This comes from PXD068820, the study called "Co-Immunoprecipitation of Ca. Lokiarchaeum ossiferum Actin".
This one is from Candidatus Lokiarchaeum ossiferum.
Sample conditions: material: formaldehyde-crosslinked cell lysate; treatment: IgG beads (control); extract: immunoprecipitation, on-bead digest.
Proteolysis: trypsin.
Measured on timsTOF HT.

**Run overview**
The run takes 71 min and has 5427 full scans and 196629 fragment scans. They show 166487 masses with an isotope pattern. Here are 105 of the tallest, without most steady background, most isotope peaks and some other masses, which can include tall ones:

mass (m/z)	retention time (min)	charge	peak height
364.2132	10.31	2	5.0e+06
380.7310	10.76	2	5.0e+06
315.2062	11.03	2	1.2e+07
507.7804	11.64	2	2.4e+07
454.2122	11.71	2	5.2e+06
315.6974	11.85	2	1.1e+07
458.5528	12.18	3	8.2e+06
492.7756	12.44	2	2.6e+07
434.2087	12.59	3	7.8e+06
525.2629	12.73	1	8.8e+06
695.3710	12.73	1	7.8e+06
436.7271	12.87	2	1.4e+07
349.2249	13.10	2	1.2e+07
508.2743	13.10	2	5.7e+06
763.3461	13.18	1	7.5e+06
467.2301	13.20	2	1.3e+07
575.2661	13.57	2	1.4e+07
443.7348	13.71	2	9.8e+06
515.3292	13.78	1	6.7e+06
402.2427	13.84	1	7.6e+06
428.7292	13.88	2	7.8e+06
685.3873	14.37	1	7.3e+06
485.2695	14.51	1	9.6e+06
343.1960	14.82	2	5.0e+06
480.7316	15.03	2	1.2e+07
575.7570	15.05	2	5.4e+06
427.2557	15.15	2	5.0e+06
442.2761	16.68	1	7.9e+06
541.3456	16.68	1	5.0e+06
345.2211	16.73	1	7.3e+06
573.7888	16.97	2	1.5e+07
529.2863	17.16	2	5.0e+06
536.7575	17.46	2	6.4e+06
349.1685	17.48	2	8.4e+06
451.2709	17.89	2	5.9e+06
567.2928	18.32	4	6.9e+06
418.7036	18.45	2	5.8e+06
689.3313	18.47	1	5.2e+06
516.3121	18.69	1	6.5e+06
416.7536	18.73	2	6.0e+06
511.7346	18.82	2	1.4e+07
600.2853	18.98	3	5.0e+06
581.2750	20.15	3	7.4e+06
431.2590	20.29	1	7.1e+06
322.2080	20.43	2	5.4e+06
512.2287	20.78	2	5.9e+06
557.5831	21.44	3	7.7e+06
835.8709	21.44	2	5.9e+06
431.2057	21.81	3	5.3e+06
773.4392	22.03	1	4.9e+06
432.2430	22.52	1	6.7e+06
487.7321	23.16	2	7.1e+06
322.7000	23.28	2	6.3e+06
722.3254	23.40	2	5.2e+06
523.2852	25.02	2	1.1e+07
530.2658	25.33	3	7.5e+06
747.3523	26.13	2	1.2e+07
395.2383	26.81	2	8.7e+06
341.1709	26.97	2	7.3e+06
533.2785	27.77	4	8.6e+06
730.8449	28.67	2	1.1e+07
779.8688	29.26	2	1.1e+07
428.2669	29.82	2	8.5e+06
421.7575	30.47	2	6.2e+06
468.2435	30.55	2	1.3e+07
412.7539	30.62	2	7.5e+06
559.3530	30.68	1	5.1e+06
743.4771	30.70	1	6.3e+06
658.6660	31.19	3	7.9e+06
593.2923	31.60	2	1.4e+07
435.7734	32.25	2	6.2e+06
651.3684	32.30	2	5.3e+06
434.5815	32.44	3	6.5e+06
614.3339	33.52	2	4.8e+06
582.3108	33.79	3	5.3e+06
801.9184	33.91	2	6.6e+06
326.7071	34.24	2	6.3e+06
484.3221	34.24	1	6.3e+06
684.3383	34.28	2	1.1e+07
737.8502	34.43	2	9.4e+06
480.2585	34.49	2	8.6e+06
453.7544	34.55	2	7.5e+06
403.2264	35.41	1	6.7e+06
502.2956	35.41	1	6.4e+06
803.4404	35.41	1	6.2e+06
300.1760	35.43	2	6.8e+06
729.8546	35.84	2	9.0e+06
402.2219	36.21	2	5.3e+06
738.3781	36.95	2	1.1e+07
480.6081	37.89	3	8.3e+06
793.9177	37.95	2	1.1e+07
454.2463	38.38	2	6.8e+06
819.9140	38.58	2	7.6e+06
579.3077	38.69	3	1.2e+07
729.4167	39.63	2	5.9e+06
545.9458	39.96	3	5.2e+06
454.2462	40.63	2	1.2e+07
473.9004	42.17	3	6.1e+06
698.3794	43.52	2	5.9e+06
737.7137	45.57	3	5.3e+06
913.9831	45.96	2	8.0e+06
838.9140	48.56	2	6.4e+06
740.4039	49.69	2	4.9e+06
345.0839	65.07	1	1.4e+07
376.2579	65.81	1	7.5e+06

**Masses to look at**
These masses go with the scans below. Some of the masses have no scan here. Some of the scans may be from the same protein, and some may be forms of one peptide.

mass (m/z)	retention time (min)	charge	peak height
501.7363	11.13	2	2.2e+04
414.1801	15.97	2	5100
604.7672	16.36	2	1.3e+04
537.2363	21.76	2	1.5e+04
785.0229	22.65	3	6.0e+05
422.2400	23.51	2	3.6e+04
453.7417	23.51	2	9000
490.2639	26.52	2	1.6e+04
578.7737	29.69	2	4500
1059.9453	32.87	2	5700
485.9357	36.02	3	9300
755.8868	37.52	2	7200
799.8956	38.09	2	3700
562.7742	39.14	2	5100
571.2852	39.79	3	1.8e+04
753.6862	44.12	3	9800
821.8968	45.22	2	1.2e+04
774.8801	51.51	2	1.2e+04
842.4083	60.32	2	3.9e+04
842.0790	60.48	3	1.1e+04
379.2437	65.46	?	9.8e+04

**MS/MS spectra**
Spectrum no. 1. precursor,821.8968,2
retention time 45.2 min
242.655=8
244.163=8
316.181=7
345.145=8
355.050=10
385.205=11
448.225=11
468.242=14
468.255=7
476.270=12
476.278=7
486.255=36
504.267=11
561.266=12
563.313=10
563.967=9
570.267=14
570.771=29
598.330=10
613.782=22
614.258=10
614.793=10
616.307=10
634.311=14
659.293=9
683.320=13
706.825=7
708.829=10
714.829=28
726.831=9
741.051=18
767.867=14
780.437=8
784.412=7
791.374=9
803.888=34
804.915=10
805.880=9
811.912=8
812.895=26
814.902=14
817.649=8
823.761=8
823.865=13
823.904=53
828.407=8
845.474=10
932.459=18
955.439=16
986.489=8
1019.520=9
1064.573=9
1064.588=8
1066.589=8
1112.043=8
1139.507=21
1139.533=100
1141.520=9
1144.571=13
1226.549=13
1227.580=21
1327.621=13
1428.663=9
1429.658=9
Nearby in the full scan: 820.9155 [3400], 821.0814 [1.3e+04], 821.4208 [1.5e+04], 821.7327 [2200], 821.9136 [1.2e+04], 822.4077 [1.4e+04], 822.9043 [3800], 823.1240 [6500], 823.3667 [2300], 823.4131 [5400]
What each peak is: 448.23 y3 | 634.31 y4 | 955.44 y7 | 1139.53 y9 | 570.27 y9++ | 1226.55 y10 | 613.78 y10++ | 1327.62 y11 | 1428.66 y12 | 714.83 y12++ | 316.18 b3 | 504.27 b5 | 616.31 y4-H2O | 561.27 y9-H2O++ | 486.26 b5-H2O | 828.41 b9-H2O | 476.27 a5 | 812.90 precursor-H2O++ | 1429.66 y12 isotope
Potential peptides:
1. ITTTSPSGTYWSWR | confident
Protein: Proteasome subunit alpha (NEF87_003031, A0ABY6HTK3)

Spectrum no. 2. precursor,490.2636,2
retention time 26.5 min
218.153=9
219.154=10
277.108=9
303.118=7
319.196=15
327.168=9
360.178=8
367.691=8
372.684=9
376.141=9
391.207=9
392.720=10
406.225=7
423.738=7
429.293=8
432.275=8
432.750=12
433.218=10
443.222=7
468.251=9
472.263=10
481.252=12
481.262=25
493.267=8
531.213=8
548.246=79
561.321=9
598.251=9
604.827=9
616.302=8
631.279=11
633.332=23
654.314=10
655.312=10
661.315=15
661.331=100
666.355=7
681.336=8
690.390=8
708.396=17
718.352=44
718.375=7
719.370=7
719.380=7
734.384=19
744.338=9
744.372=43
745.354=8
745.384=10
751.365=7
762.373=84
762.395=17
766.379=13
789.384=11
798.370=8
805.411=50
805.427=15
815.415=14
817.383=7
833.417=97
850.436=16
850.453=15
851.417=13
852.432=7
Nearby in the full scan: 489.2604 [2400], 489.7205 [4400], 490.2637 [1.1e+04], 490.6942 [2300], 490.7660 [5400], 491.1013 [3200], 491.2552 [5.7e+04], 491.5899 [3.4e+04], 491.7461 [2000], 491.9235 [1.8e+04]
What each peak is: 218.15 y2 | 319.20 y3 | 432.28 y4 | 561.32 y5 | 708.40 y6 | 432.75 y7++ | 548.25 b4 | 661.33 b5 | 762.37 b6 | 833.42 b7 | 690.39 y6-H2O | 423.74 y7-H2O++ | 531.21 b4-NH3 | 744.37 b6-H2O | 745.35 b6-NH3 | 372.68 b6-H2O++ | 815.42 b7-H2O | 391.21 a3 | 633.33 a5 | 734.38 a6 | 481.26 precursor-H2O++ | 433.22 internal RFE
Potential peptides:
1. DRFELTAK | confident
Protein: Transcription regulator TrmB N-terminal domain-containing protein (NEF87_001274, A0ABY6HQY6)

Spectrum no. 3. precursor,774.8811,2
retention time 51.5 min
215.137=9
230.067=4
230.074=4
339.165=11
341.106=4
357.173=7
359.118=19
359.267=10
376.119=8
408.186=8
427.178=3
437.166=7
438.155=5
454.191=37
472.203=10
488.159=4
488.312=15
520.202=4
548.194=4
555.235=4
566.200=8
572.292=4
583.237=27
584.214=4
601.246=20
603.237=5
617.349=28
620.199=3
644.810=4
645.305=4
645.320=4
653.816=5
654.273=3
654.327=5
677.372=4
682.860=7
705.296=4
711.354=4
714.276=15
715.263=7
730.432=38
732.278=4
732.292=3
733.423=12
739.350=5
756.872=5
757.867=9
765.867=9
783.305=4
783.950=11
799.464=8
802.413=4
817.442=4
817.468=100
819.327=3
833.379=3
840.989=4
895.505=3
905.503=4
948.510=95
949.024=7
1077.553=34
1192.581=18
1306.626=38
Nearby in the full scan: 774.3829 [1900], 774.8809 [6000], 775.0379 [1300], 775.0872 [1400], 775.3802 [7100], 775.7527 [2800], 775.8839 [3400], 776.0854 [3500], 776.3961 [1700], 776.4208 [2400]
What each peak is: 359.27 y3 | 488.31 y4 | 617.35 y5 | 730.43 y6 | 817.47 y7 | 948.51 y8 | 1077.55 y9 | 1192.58 y10 | 1306.63 y11 | 653.82 y11++ | 357.17 b3 | 472.20 b4 | 601.25 b5 | 732.29 b6 | 819.33 b7 | 799.46 y7-H2O | 644.81 y11-H2O++ | 645.31 y11-NH3++ | 339.17 b3-H2O | 454.19 b4-H2O | 583.24 b5-H2O | 584.21 b5-NH3 | 714.28 b6-H2O | 715.26 b6-NH3 | 215.14 a2 | 765.87 precursor-H2O++ | 376.12 internal DEM
Potential peptides:
1. ELNDEMSLEELVK | confident
Protein: Proteasome subunit alpha (NEF87_003031, A0ABY6HTK3)

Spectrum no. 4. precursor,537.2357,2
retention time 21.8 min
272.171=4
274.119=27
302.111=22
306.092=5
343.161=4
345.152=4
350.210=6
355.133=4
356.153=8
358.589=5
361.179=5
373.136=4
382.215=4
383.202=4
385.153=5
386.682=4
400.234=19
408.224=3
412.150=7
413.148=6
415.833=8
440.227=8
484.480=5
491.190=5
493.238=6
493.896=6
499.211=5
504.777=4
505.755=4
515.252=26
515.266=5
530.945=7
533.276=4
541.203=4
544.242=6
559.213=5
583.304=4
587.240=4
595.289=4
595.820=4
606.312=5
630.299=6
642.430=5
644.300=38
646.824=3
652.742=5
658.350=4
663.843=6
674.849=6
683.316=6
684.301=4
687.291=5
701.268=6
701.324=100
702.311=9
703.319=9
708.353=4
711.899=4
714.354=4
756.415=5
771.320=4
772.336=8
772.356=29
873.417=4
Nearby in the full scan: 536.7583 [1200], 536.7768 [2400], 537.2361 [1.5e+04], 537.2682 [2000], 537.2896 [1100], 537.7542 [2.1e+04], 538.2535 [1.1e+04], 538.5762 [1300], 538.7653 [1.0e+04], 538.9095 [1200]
What each peak is: none made
Potential peptides: none found

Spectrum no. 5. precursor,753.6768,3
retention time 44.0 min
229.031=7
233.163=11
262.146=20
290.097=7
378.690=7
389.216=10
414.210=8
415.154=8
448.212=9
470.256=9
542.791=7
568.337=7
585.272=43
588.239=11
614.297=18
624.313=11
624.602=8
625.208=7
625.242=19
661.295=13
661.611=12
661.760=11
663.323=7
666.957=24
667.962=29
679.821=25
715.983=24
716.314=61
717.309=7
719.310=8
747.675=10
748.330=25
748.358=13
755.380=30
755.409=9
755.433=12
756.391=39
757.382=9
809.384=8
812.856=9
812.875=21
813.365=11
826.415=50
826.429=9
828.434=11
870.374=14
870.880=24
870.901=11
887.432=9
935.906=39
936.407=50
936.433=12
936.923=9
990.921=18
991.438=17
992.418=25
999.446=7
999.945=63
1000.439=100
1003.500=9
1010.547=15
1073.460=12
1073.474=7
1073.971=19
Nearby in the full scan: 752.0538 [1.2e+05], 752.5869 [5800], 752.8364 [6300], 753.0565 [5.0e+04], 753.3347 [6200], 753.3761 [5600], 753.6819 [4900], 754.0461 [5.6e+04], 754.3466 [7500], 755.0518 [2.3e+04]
What each peak is: 448.21 y4 | 585.27 y5 | 755.38 y7 | 826.42 y8 | 470.26 y9++ | 1010.55 y10 | 614.30 y12++ | 679.82 y13++ | 748.36 y14++ | 812.88 y15++ | 870.37 y16++ | 935.91 y17++ | 999.95 y18++ | 666.96 y18+++ | 1073.46 y19++ | 715.98 y19+++ | 389.22 b3 | 625.24 b10++ | 717.31 b12++ | 999.45 b18++ | 809.38 y8-NH3 | 991.44 y18-NH3++ | 990.92 b18-NH3++ | 233.16 a2 | 747.68 precursor-H2O+++ | 870.88 y16++ isotope | 936.41 y17++ isotope | 1000.44 y18++ isotope | 1073.97 y19++ isotope
Potential peptides:
1. IFQMDEHMGC(+57.02)AIAGLHADSR | confident
Protein: Proteasome subunit alpha (NEF87_003031, A0ABY6HTK3)

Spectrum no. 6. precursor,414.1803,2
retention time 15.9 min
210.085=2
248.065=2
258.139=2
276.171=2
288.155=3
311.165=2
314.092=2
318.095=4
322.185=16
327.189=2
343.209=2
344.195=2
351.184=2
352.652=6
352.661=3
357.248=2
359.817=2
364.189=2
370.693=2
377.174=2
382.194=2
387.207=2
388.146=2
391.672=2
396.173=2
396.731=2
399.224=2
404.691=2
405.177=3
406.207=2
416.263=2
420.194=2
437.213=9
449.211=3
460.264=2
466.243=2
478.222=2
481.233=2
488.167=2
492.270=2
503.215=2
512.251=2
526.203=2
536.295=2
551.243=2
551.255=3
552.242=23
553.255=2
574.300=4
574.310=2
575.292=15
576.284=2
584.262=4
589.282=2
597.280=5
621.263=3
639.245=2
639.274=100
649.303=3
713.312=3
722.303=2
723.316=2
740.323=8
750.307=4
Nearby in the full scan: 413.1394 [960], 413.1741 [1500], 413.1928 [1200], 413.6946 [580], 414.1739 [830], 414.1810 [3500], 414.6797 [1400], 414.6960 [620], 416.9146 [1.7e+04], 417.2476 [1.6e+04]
What each peak is: 322.19 y2 | 437.21 y3 | 552.24 y4 | 639.27 y5 | 740.32 y6 | 420.19 y3-NH3 | 621.26 y5-H2O | 722.30 y6-H2O | 488.17 b5-H2O | 405.18 precursor-H2O++ | 318.10 internal SDD
Potential peptides:
1. STSDDFR | confident
Protein: Transcription regulator TrmB N-terminal domain-containing protein (NEF87_001274, A0ABY6HQY6)

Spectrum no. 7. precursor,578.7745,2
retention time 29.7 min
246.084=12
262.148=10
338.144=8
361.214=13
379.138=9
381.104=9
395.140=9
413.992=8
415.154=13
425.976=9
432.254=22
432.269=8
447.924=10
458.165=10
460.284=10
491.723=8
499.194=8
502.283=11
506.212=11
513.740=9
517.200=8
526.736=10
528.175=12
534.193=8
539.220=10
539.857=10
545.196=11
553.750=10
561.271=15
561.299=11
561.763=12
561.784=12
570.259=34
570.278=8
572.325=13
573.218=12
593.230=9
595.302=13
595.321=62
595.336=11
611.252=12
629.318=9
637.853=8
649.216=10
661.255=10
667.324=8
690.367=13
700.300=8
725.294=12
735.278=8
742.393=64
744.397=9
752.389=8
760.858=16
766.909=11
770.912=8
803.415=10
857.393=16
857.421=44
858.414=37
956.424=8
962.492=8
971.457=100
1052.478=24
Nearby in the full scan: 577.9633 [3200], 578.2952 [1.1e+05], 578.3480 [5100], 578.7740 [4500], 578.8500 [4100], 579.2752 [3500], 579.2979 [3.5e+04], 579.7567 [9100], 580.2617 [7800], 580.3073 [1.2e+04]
What each peak is: 262.15 y2 | 361.21 y3 | 432.25 y4 | 595.32 y5 | 742.39 y6 | 857.42 y7 | 971.46 y8 | 415.15 b4 | 725.29 b6 | 545.20 b5-NH3 | 570.26 precursor-NH3++
Potential peptides:
1. NANDFYAVSR | confident
Protein: Transcription regulator TrmB N-terminal domain-containing protein (NEF87_001274, A0ABY6HQY6)

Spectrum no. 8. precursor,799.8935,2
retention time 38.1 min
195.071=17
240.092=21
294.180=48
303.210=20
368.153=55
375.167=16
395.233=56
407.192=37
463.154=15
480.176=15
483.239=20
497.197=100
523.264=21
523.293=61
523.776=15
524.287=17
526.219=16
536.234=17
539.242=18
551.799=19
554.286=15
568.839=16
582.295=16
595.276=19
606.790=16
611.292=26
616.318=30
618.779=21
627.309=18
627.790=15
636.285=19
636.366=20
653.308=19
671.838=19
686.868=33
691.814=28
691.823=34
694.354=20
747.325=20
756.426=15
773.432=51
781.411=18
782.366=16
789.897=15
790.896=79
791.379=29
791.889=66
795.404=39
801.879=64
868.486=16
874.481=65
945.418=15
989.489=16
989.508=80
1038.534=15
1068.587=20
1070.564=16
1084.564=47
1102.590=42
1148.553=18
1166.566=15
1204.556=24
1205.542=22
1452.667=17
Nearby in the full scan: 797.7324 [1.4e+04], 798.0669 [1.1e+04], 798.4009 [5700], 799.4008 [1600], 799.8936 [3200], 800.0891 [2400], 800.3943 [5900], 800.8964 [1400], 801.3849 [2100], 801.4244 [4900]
What each peak is: 294.18 y2 | 395.23 y3 | 523.29 y4 | 636.37 y5 | 773.43 y6 | 874.48 y7 | 989.51 y8 | 1102.59 y9 | 551.80 y9++ | 616.32 y10++ | 368.15 b3 | 497.20 b4 | 1204.56 b10 | 653.31 b11++ | 1452.67 b12 | 1084.56 y9-H2O | 671.84 y11-NH3++ | 480.18 b4-NH3 | 945.42 b8-H2O | 790.90 precursor-H2O++ | 791.38 precursor-NH3++
Potential peptides:
1. (-17.03)-QQQEIDTHIQTFK | confident
Protein: Transcription regulator TrmB N-terminal domain-containing protein (NEF87_001274, A0ABY6HQY6)

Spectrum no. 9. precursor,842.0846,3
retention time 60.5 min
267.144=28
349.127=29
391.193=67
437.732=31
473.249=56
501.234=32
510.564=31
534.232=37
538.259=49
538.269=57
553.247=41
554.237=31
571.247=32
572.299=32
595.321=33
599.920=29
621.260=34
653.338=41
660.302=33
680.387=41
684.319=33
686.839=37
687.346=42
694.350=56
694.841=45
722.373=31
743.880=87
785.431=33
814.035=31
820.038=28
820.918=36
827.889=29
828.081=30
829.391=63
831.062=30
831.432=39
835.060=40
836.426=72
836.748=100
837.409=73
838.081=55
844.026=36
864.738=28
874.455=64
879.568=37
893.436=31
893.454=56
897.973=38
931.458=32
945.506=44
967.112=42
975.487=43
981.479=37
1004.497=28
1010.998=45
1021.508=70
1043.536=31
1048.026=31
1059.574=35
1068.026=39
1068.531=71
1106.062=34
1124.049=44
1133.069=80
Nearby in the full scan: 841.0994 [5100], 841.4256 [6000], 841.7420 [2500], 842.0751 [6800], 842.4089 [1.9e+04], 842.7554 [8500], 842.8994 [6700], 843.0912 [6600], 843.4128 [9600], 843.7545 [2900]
What each peak is: none made
Potential peptides: no confident match

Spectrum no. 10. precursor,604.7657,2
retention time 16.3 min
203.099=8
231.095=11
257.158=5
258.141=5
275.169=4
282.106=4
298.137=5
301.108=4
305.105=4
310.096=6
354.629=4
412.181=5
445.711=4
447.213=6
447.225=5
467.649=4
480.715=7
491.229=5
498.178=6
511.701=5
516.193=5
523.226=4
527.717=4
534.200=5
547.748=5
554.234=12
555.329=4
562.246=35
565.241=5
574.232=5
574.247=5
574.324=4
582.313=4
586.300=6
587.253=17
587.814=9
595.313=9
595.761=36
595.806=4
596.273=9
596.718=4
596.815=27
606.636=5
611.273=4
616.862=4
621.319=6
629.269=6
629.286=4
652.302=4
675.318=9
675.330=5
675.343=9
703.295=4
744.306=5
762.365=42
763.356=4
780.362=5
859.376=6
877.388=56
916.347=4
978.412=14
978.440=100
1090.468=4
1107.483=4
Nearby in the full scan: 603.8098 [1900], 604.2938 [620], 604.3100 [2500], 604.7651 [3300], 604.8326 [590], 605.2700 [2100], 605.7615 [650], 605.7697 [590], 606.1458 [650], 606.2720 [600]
What each peak is: 275.17 y2 | 447.23 y4 | 562.25 y5 | 675.33 y6 | 762.37 y7 | 877.39 y8 | 978.44 y9 | 1107.48 y10 | 554.23 y10++ | 231.10 b2 | 534.20 b5 | 257.16 y2-H2O | 258.14 y2-NH3 | 859.38 y8-H2O | 480.72 y9-H2O++ | 1090.47 y10-NH3 | 516.19 b5-H2O | 629.29 b6-H2O | 744.31 b7-H2O | 916.35 b9-H2O | 203.10 a2 | 595.76 precursor-H2O++
Potential peptides:
1. TETDSLDGDQK | confident
Protein: Transcription regulator TrmB N-terminal domain-containing protein (NEF87_001274, A0ABY6HQY6)

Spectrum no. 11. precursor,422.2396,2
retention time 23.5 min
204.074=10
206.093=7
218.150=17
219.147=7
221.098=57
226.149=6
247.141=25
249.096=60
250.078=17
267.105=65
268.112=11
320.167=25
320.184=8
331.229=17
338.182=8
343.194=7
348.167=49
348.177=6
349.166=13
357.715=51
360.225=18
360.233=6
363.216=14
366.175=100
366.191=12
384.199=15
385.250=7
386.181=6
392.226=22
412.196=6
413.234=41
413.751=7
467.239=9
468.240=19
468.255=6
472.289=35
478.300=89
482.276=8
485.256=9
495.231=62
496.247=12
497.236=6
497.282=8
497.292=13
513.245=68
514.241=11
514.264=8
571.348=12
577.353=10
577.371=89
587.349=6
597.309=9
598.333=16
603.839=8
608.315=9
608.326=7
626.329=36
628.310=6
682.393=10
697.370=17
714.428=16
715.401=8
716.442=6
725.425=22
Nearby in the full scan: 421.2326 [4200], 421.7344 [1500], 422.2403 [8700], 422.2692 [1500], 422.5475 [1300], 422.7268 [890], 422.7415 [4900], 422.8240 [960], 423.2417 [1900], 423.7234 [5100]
What each peak is: none made
Potential peptides: no reliable match

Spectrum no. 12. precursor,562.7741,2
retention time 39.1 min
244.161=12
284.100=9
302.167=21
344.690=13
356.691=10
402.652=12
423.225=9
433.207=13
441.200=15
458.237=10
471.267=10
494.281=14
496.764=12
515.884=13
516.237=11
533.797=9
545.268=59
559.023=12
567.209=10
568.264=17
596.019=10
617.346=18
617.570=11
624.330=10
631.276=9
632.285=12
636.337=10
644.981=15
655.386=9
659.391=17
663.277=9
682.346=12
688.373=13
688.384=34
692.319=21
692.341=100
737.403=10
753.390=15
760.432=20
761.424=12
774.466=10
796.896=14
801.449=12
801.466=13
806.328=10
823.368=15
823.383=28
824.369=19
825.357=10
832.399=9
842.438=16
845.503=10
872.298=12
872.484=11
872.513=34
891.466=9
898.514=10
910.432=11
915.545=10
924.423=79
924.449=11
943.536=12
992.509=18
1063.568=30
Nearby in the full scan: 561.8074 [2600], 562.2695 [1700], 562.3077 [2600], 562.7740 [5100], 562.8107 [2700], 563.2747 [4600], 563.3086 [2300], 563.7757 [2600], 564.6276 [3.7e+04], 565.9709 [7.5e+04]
What each peak is: 458.24 y4 | 545.27 y5 | 692.34 y6 | 823.38 y7 | 924.42 y8 | 302.17 b3 | 433.21 b4
Potential peptides:
1. SLTMFSPEGR | confident
Protein: Proteasome subunit alpha (NEF87_003031, A0ABY6HTK3)

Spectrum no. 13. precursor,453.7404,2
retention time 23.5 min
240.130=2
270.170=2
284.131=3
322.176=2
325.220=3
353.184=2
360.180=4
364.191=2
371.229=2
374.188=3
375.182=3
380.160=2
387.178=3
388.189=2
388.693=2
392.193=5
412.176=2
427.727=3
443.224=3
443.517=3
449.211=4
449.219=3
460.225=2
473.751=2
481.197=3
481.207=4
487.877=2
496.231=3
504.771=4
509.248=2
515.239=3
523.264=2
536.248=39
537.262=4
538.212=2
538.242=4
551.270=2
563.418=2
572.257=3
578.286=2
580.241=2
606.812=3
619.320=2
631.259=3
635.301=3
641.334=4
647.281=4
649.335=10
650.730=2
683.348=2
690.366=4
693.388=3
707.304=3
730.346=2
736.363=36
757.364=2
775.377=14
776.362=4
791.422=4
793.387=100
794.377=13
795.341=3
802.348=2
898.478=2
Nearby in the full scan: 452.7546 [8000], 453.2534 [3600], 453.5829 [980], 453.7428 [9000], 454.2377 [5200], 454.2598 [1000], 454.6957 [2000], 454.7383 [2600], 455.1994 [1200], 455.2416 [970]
What each peak is: 392.19 y3 | 449.22 y4 | 536.25 y5 | 649.34 y6 | 736.36 y7 | 793.39 y8 | 371.23 b4 | 374.19 y3-H2O | 360.18 y7-NH3++ | 775.38 y8-H2O | 776.36 y8-NH3 | 388.19 y8-H2O++ | 240.13 b3-H2O
Potential peptides:
1. IGSISGNMK | confident
Protein: Transcription regulator TrmB N-terminal domain-containing protein (NEF87_001274, A0ABY6HQY6)

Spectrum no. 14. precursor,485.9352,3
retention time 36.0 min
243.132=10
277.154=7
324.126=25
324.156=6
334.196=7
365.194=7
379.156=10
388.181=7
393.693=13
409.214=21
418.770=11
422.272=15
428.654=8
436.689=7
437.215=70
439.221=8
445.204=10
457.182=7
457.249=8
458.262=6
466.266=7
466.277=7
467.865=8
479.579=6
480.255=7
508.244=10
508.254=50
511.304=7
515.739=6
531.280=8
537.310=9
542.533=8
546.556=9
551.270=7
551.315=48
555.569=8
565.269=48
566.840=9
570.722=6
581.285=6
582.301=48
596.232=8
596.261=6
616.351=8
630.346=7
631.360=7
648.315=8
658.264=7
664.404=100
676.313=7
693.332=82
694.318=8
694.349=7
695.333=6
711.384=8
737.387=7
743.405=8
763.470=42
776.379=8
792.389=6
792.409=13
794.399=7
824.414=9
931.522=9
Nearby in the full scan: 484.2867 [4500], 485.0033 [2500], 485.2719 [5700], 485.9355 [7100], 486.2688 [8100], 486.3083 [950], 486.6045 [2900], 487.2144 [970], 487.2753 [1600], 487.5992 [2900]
What each peak is: 422.27 y3 | 551.32 y4 | 664.40 y5 | 763.47 y6 | 566.84 y10++ | 324.13 b3 | 437.22 b4 | 508.25 b5 | 565.27 b6 | 693.33 b7 | 792.41 b8 | 931.52 y8-NH3 | 466.27 y8-NH3++ | 676.31 b7-NH3 | 582.30 b11-H2O++ | 480.26 precursor-NH3+++ | 243.13 internal LE
Potential peptides:
1. HADLAGQVLEFKK | confident
Protein: Transcription regulator TrmB N-terminal domain-containing protein (NEF87_001274, A0ABY6HQY6)

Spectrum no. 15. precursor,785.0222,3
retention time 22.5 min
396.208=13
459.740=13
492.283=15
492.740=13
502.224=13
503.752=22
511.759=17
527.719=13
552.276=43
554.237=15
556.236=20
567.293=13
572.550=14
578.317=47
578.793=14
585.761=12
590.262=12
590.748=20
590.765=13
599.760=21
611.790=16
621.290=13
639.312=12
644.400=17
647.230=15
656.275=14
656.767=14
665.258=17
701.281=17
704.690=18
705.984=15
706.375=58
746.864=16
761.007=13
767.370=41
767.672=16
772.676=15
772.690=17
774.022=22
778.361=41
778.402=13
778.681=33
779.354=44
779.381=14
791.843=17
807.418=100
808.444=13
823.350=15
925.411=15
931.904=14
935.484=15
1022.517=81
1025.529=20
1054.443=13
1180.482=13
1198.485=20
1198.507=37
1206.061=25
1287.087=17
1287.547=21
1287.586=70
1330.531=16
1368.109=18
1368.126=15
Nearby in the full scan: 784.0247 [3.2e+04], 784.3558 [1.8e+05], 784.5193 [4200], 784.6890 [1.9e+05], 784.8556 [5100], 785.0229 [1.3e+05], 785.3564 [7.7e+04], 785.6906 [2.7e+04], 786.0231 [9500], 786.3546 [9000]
What each peak is: none made
Potential peptides: not identified
Some peaks fit a peptide that may have been co-isolated: APNTPASGANGDGSMSQTQSGSTVK, 3+, precursor 784.02. Ions: 552.28 b6 | 578.32 y6 | 639.31 b7 | 706.38 y7 | 767.37 b9 | 807.42 y8 | 935.48 y9 | 1022.52 y10

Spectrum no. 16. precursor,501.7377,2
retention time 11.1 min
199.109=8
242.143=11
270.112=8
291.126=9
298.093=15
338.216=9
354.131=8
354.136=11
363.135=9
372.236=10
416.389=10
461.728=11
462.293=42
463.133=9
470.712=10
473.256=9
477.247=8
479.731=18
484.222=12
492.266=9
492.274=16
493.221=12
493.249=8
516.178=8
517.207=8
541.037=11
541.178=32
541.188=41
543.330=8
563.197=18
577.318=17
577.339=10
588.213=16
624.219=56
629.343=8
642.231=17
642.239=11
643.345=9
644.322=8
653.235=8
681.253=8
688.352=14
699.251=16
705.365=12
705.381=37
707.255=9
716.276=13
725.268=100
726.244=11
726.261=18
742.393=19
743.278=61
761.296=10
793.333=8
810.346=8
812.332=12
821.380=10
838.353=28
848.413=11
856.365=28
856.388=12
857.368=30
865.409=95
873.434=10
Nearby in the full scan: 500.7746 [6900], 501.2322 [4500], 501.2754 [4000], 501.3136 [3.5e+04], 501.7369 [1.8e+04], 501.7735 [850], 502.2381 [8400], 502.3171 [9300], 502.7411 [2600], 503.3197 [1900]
What each peak is: 462.29 y4 | 577.32 y5 | 705.38 y6 | 865.41 y7 | 298.09 b2 | 541.18 b4 | 642.23 b5 | 743.28 b6 | 856.37 b7 | 688.35 y6-NH3 | 624.22 b5-H2O | 725.27 b6-H2O | 726.24 b6-NH3 | 363.14 b6-H2O++ | 838.35 b7-H2O | 493.22 precursor-NH3++
Potential peptides:
1. HC(+57.02)QDTTIK | confident
Protein: Transcription regulator TrmB N-terminal domain-containing protein (NEF87_001274, A0ABY6HQY6)

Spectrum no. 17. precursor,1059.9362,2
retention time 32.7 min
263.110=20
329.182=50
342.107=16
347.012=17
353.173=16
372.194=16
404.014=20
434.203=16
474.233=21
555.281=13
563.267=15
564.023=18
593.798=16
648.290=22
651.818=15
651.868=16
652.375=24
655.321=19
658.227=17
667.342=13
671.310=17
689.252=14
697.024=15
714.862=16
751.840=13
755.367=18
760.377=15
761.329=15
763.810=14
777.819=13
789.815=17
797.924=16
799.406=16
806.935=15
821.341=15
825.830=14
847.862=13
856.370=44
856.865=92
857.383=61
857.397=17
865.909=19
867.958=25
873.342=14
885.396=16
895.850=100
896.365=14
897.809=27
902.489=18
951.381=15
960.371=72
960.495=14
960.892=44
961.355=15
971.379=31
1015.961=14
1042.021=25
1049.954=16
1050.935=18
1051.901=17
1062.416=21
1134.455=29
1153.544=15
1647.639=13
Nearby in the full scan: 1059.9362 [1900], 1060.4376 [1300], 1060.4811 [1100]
What each peak is: none made
Potential peptides: none found

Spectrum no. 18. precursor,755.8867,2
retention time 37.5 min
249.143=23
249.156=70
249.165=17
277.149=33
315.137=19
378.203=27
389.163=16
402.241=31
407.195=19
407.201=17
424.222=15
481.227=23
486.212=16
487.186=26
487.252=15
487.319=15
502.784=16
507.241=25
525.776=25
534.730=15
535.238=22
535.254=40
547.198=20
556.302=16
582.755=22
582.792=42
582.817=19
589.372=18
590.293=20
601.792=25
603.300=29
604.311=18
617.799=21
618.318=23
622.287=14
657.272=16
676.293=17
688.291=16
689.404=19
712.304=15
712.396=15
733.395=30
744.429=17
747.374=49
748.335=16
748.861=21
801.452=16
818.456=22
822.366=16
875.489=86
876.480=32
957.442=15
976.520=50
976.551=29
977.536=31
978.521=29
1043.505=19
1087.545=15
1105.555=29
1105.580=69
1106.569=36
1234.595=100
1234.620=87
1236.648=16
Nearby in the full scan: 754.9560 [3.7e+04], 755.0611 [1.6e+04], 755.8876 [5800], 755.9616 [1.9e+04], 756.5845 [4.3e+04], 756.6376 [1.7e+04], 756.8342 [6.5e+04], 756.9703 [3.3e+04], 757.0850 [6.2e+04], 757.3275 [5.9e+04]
What each peak is: 487.32 y4 | 818.46 y7 | 875.49 y8 | 976.52 y9 | 1105.58 y10 | 1234.62 y11 | 617.80 y11++ | 535.24 b4 | 822.37 b7 | 1087.55 y10-H2O | 249.16 a2 | 378.20 a3 | 507.24 a4 | 747.37 precursor-NH3++ | 389.16 internal TGET
Potential peptides:
1. YIEETGETTNLLK | confident
Protein: Transcription regulator TrmB N-terminal domain-containing protein (NEF87_001274, A0ABY6HQY6)

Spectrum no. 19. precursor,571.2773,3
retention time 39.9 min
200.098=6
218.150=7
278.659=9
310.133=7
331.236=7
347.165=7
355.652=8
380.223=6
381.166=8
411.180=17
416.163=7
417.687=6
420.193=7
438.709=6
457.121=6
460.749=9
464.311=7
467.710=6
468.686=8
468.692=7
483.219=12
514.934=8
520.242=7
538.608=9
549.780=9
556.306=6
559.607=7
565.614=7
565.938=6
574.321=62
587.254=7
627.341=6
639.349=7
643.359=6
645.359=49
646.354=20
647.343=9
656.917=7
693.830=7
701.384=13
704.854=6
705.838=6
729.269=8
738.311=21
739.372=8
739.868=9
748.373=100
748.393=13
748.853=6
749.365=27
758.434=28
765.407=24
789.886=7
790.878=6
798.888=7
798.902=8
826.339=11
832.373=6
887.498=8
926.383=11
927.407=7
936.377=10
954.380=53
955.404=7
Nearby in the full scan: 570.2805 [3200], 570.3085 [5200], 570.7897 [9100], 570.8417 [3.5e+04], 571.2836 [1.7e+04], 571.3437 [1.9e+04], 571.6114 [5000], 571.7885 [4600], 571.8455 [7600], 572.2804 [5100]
What each peak is: 218.15 y2 | 331.24 y3 | 574.32 y5 | 645.36 y6 | 758.43 y7 | 887.50 y8 | 647.34 y11++ | 704.85 y12++ | 748.37 y13++ | 798.90 y14++ | 738.31 b6 | 954.38 b8 | 556.31 y5-H2O | 278.66 y5-H2O++ | 627.34 y6-H2O | 739.37 y13-H2O++ | 739.87 y13-NH3++ | 789.89 y14-H2O++ | 936.38 b8-H2O | 468.69 b8-H2O++ | 926.38 a8
Potential peptides:
1. DTSDRYSELAQDLAK | confident
Protein: Transcription regulator TrmB N-terminal domain-containing protein (NEF87_001274, A0ABY6HQY6)

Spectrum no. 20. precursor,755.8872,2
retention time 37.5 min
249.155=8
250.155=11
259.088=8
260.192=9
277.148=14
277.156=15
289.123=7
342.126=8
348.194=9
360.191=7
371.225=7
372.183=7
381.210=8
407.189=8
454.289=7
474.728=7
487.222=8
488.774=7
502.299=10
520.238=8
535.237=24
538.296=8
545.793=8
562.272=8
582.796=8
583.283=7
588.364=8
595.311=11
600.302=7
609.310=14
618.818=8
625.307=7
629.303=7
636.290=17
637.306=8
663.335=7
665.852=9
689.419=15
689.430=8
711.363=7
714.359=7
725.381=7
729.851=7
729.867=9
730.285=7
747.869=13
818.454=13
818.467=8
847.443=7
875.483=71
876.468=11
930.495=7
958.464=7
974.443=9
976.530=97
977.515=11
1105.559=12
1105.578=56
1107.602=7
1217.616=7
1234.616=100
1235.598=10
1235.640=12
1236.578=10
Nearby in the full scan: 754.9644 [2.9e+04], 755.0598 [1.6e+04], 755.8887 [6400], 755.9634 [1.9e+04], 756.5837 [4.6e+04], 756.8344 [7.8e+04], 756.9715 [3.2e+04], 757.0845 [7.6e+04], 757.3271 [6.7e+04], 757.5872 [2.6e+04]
Same precursor as scan 18 and at about the same time. Shared peaks include scan 18's b4, y7, y8, y9, y10 and y11.
What each peak is: 260.19 y2 | 588.36 y5 | 689.42 y6 | 818.47 y7 | 875.48 y8 | 976.53 y9 | 488.77 y9++ | 1105.58 y10 | 1234.62 y11 | 277.16 b2 | 535.24 b4 | 636.29 b5 | 609.31 y11-NH3++ | 665.85 y12-NH3++ | 249.16 a2
Potential peptides:
1. YIEETGETTNLLK | confident
Protein: Transcription regulator TrmB N-terminal domain-containing protein (NEF87_001274, A0ABY6HQY6)

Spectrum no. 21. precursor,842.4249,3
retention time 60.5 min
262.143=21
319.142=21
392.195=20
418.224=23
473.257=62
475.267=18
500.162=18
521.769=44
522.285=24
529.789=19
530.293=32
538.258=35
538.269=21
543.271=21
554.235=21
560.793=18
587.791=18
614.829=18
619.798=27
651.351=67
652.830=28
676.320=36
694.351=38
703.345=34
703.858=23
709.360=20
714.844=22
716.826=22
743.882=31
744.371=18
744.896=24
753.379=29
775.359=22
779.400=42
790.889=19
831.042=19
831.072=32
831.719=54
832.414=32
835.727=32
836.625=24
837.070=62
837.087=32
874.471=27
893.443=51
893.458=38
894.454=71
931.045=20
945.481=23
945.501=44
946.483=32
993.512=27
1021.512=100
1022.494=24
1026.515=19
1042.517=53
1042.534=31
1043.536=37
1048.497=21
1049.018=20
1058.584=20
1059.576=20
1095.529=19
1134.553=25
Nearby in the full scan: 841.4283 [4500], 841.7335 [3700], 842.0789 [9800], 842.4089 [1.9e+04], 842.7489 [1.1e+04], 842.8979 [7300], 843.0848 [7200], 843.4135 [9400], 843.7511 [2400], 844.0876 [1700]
What each peak is: 538.26 y4 | 651.35 y5 | 779.40 y6 | 893.44 y7 | 1021.51 y8 | 560.79 y9++ | 790.89 y13++ | 874.47 b8 | 945.50 b9 | 473.26 b9++ | 1058.58 b10 | 529.79 b10++ | 652.83 b12++ | 703.35 b13++ | 694.35 b13-H2O++ | 743.88 b14-H2O++ | 744.37 b14-NH3++
Potential peptides:
1. SRLDTTSIALMDTVQNQLFESR | fairly confident
Protein: Transcription regulator TrmB N-terminal domain-containing protein (NEF87_001274, A0ABY6HQY6)

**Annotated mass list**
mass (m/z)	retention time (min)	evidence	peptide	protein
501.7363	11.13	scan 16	HC(+57.02)QDTTIK	Transcription regulator TrmB N-terminal domain-containing protein (A0ABY6HQY6)
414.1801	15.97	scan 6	STSDDFR	Transcription regulator TrmB N-terminal domain-containing protein (A0ABY6HQY6)
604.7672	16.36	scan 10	TETDSLDGDQK	Transcription regulator TrmB N-terminal domain-containing protein (A0ABY6HQY6)
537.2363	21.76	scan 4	unknown	-
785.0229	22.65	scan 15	unknown	-
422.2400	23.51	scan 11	unknown	-
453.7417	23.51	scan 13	IGSISGNMK	Transcription regulator TrmB N-terminal domain-containing protein (A0ABY6HQY6)
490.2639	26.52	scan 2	DRFELTAK	Transcription regulator TrmB N-terminal domain-containing protein (A0ABY6HQY6)
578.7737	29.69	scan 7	NANDFYAVSR	Transcription regulator TrmB N-terminal domain-containing protein (A0ABY6HQY6)
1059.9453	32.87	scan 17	unknown	-
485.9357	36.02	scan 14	HADLAGQVLEFKK	Transcription regulator TrmB N-terminal domain-containing protein (A0ABY6HQY6)
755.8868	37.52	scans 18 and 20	YIEETGETTNLLK	Transcription regulator TrmB N-terminal domain-containing protein (A0ABY6HQY6)
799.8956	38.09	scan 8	(-17.03)-QQQEIDTHIQTFK	Transcription regulator TrmB N-terminal domain-containing protein (A0ABY6HQY6)
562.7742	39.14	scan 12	SLTMFSPEGR	Proteasome subunit alpha (A0ABY6HTK3)
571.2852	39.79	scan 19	DTSDRYSELAQDLAK	Transcription regulator TrmB N-terminal domain-containing protein (A0ABY6HQY6)
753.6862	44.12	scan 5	IFQMDEHMGC(+57.02)AIAGLHADSR	Proteasome subunit alpha (A0ABY6HTK3)
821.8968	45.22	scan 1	ITTTSPSGTYWSWR	Proteasome subunit alpha (A0ABY6HTK3)
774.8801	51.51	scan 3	ELNDEMSLEELVK	Proteasome subunit alpha (A0ABY6HTK3)
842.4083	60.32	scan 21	SRLDTTSIALMDTVQNQLFESR	Transcription regulator TrmB N-terminal domain-containing protein (A0ABY6HQY6)
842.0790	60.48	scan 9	unknown	-
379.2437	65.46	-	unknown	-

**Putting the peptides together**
- Scans 1, 3, 5 and 12: 4 peptides of Proteasome subunit alpha (NEF87_003031, A0ABY6HTK3). These scans cover residues 13-22, 68-87, 150-163 and 181-193 of its 236 residues.
- Scans 2, 6, 7, 8, 10, 13, 14, 16, 18, 19, 20 and 21: 11 peptides of Transcription regulator TrmB N-terminal domain-containing protein (NEF87_001274, A0ABY6HQY6). These scans cover residues 154-175, 198-205, 446-458, 469-483, 510-518, 528-540, 556-566, 594-601, 711-717, 789-801 and 995-1004 of its 1050 residues.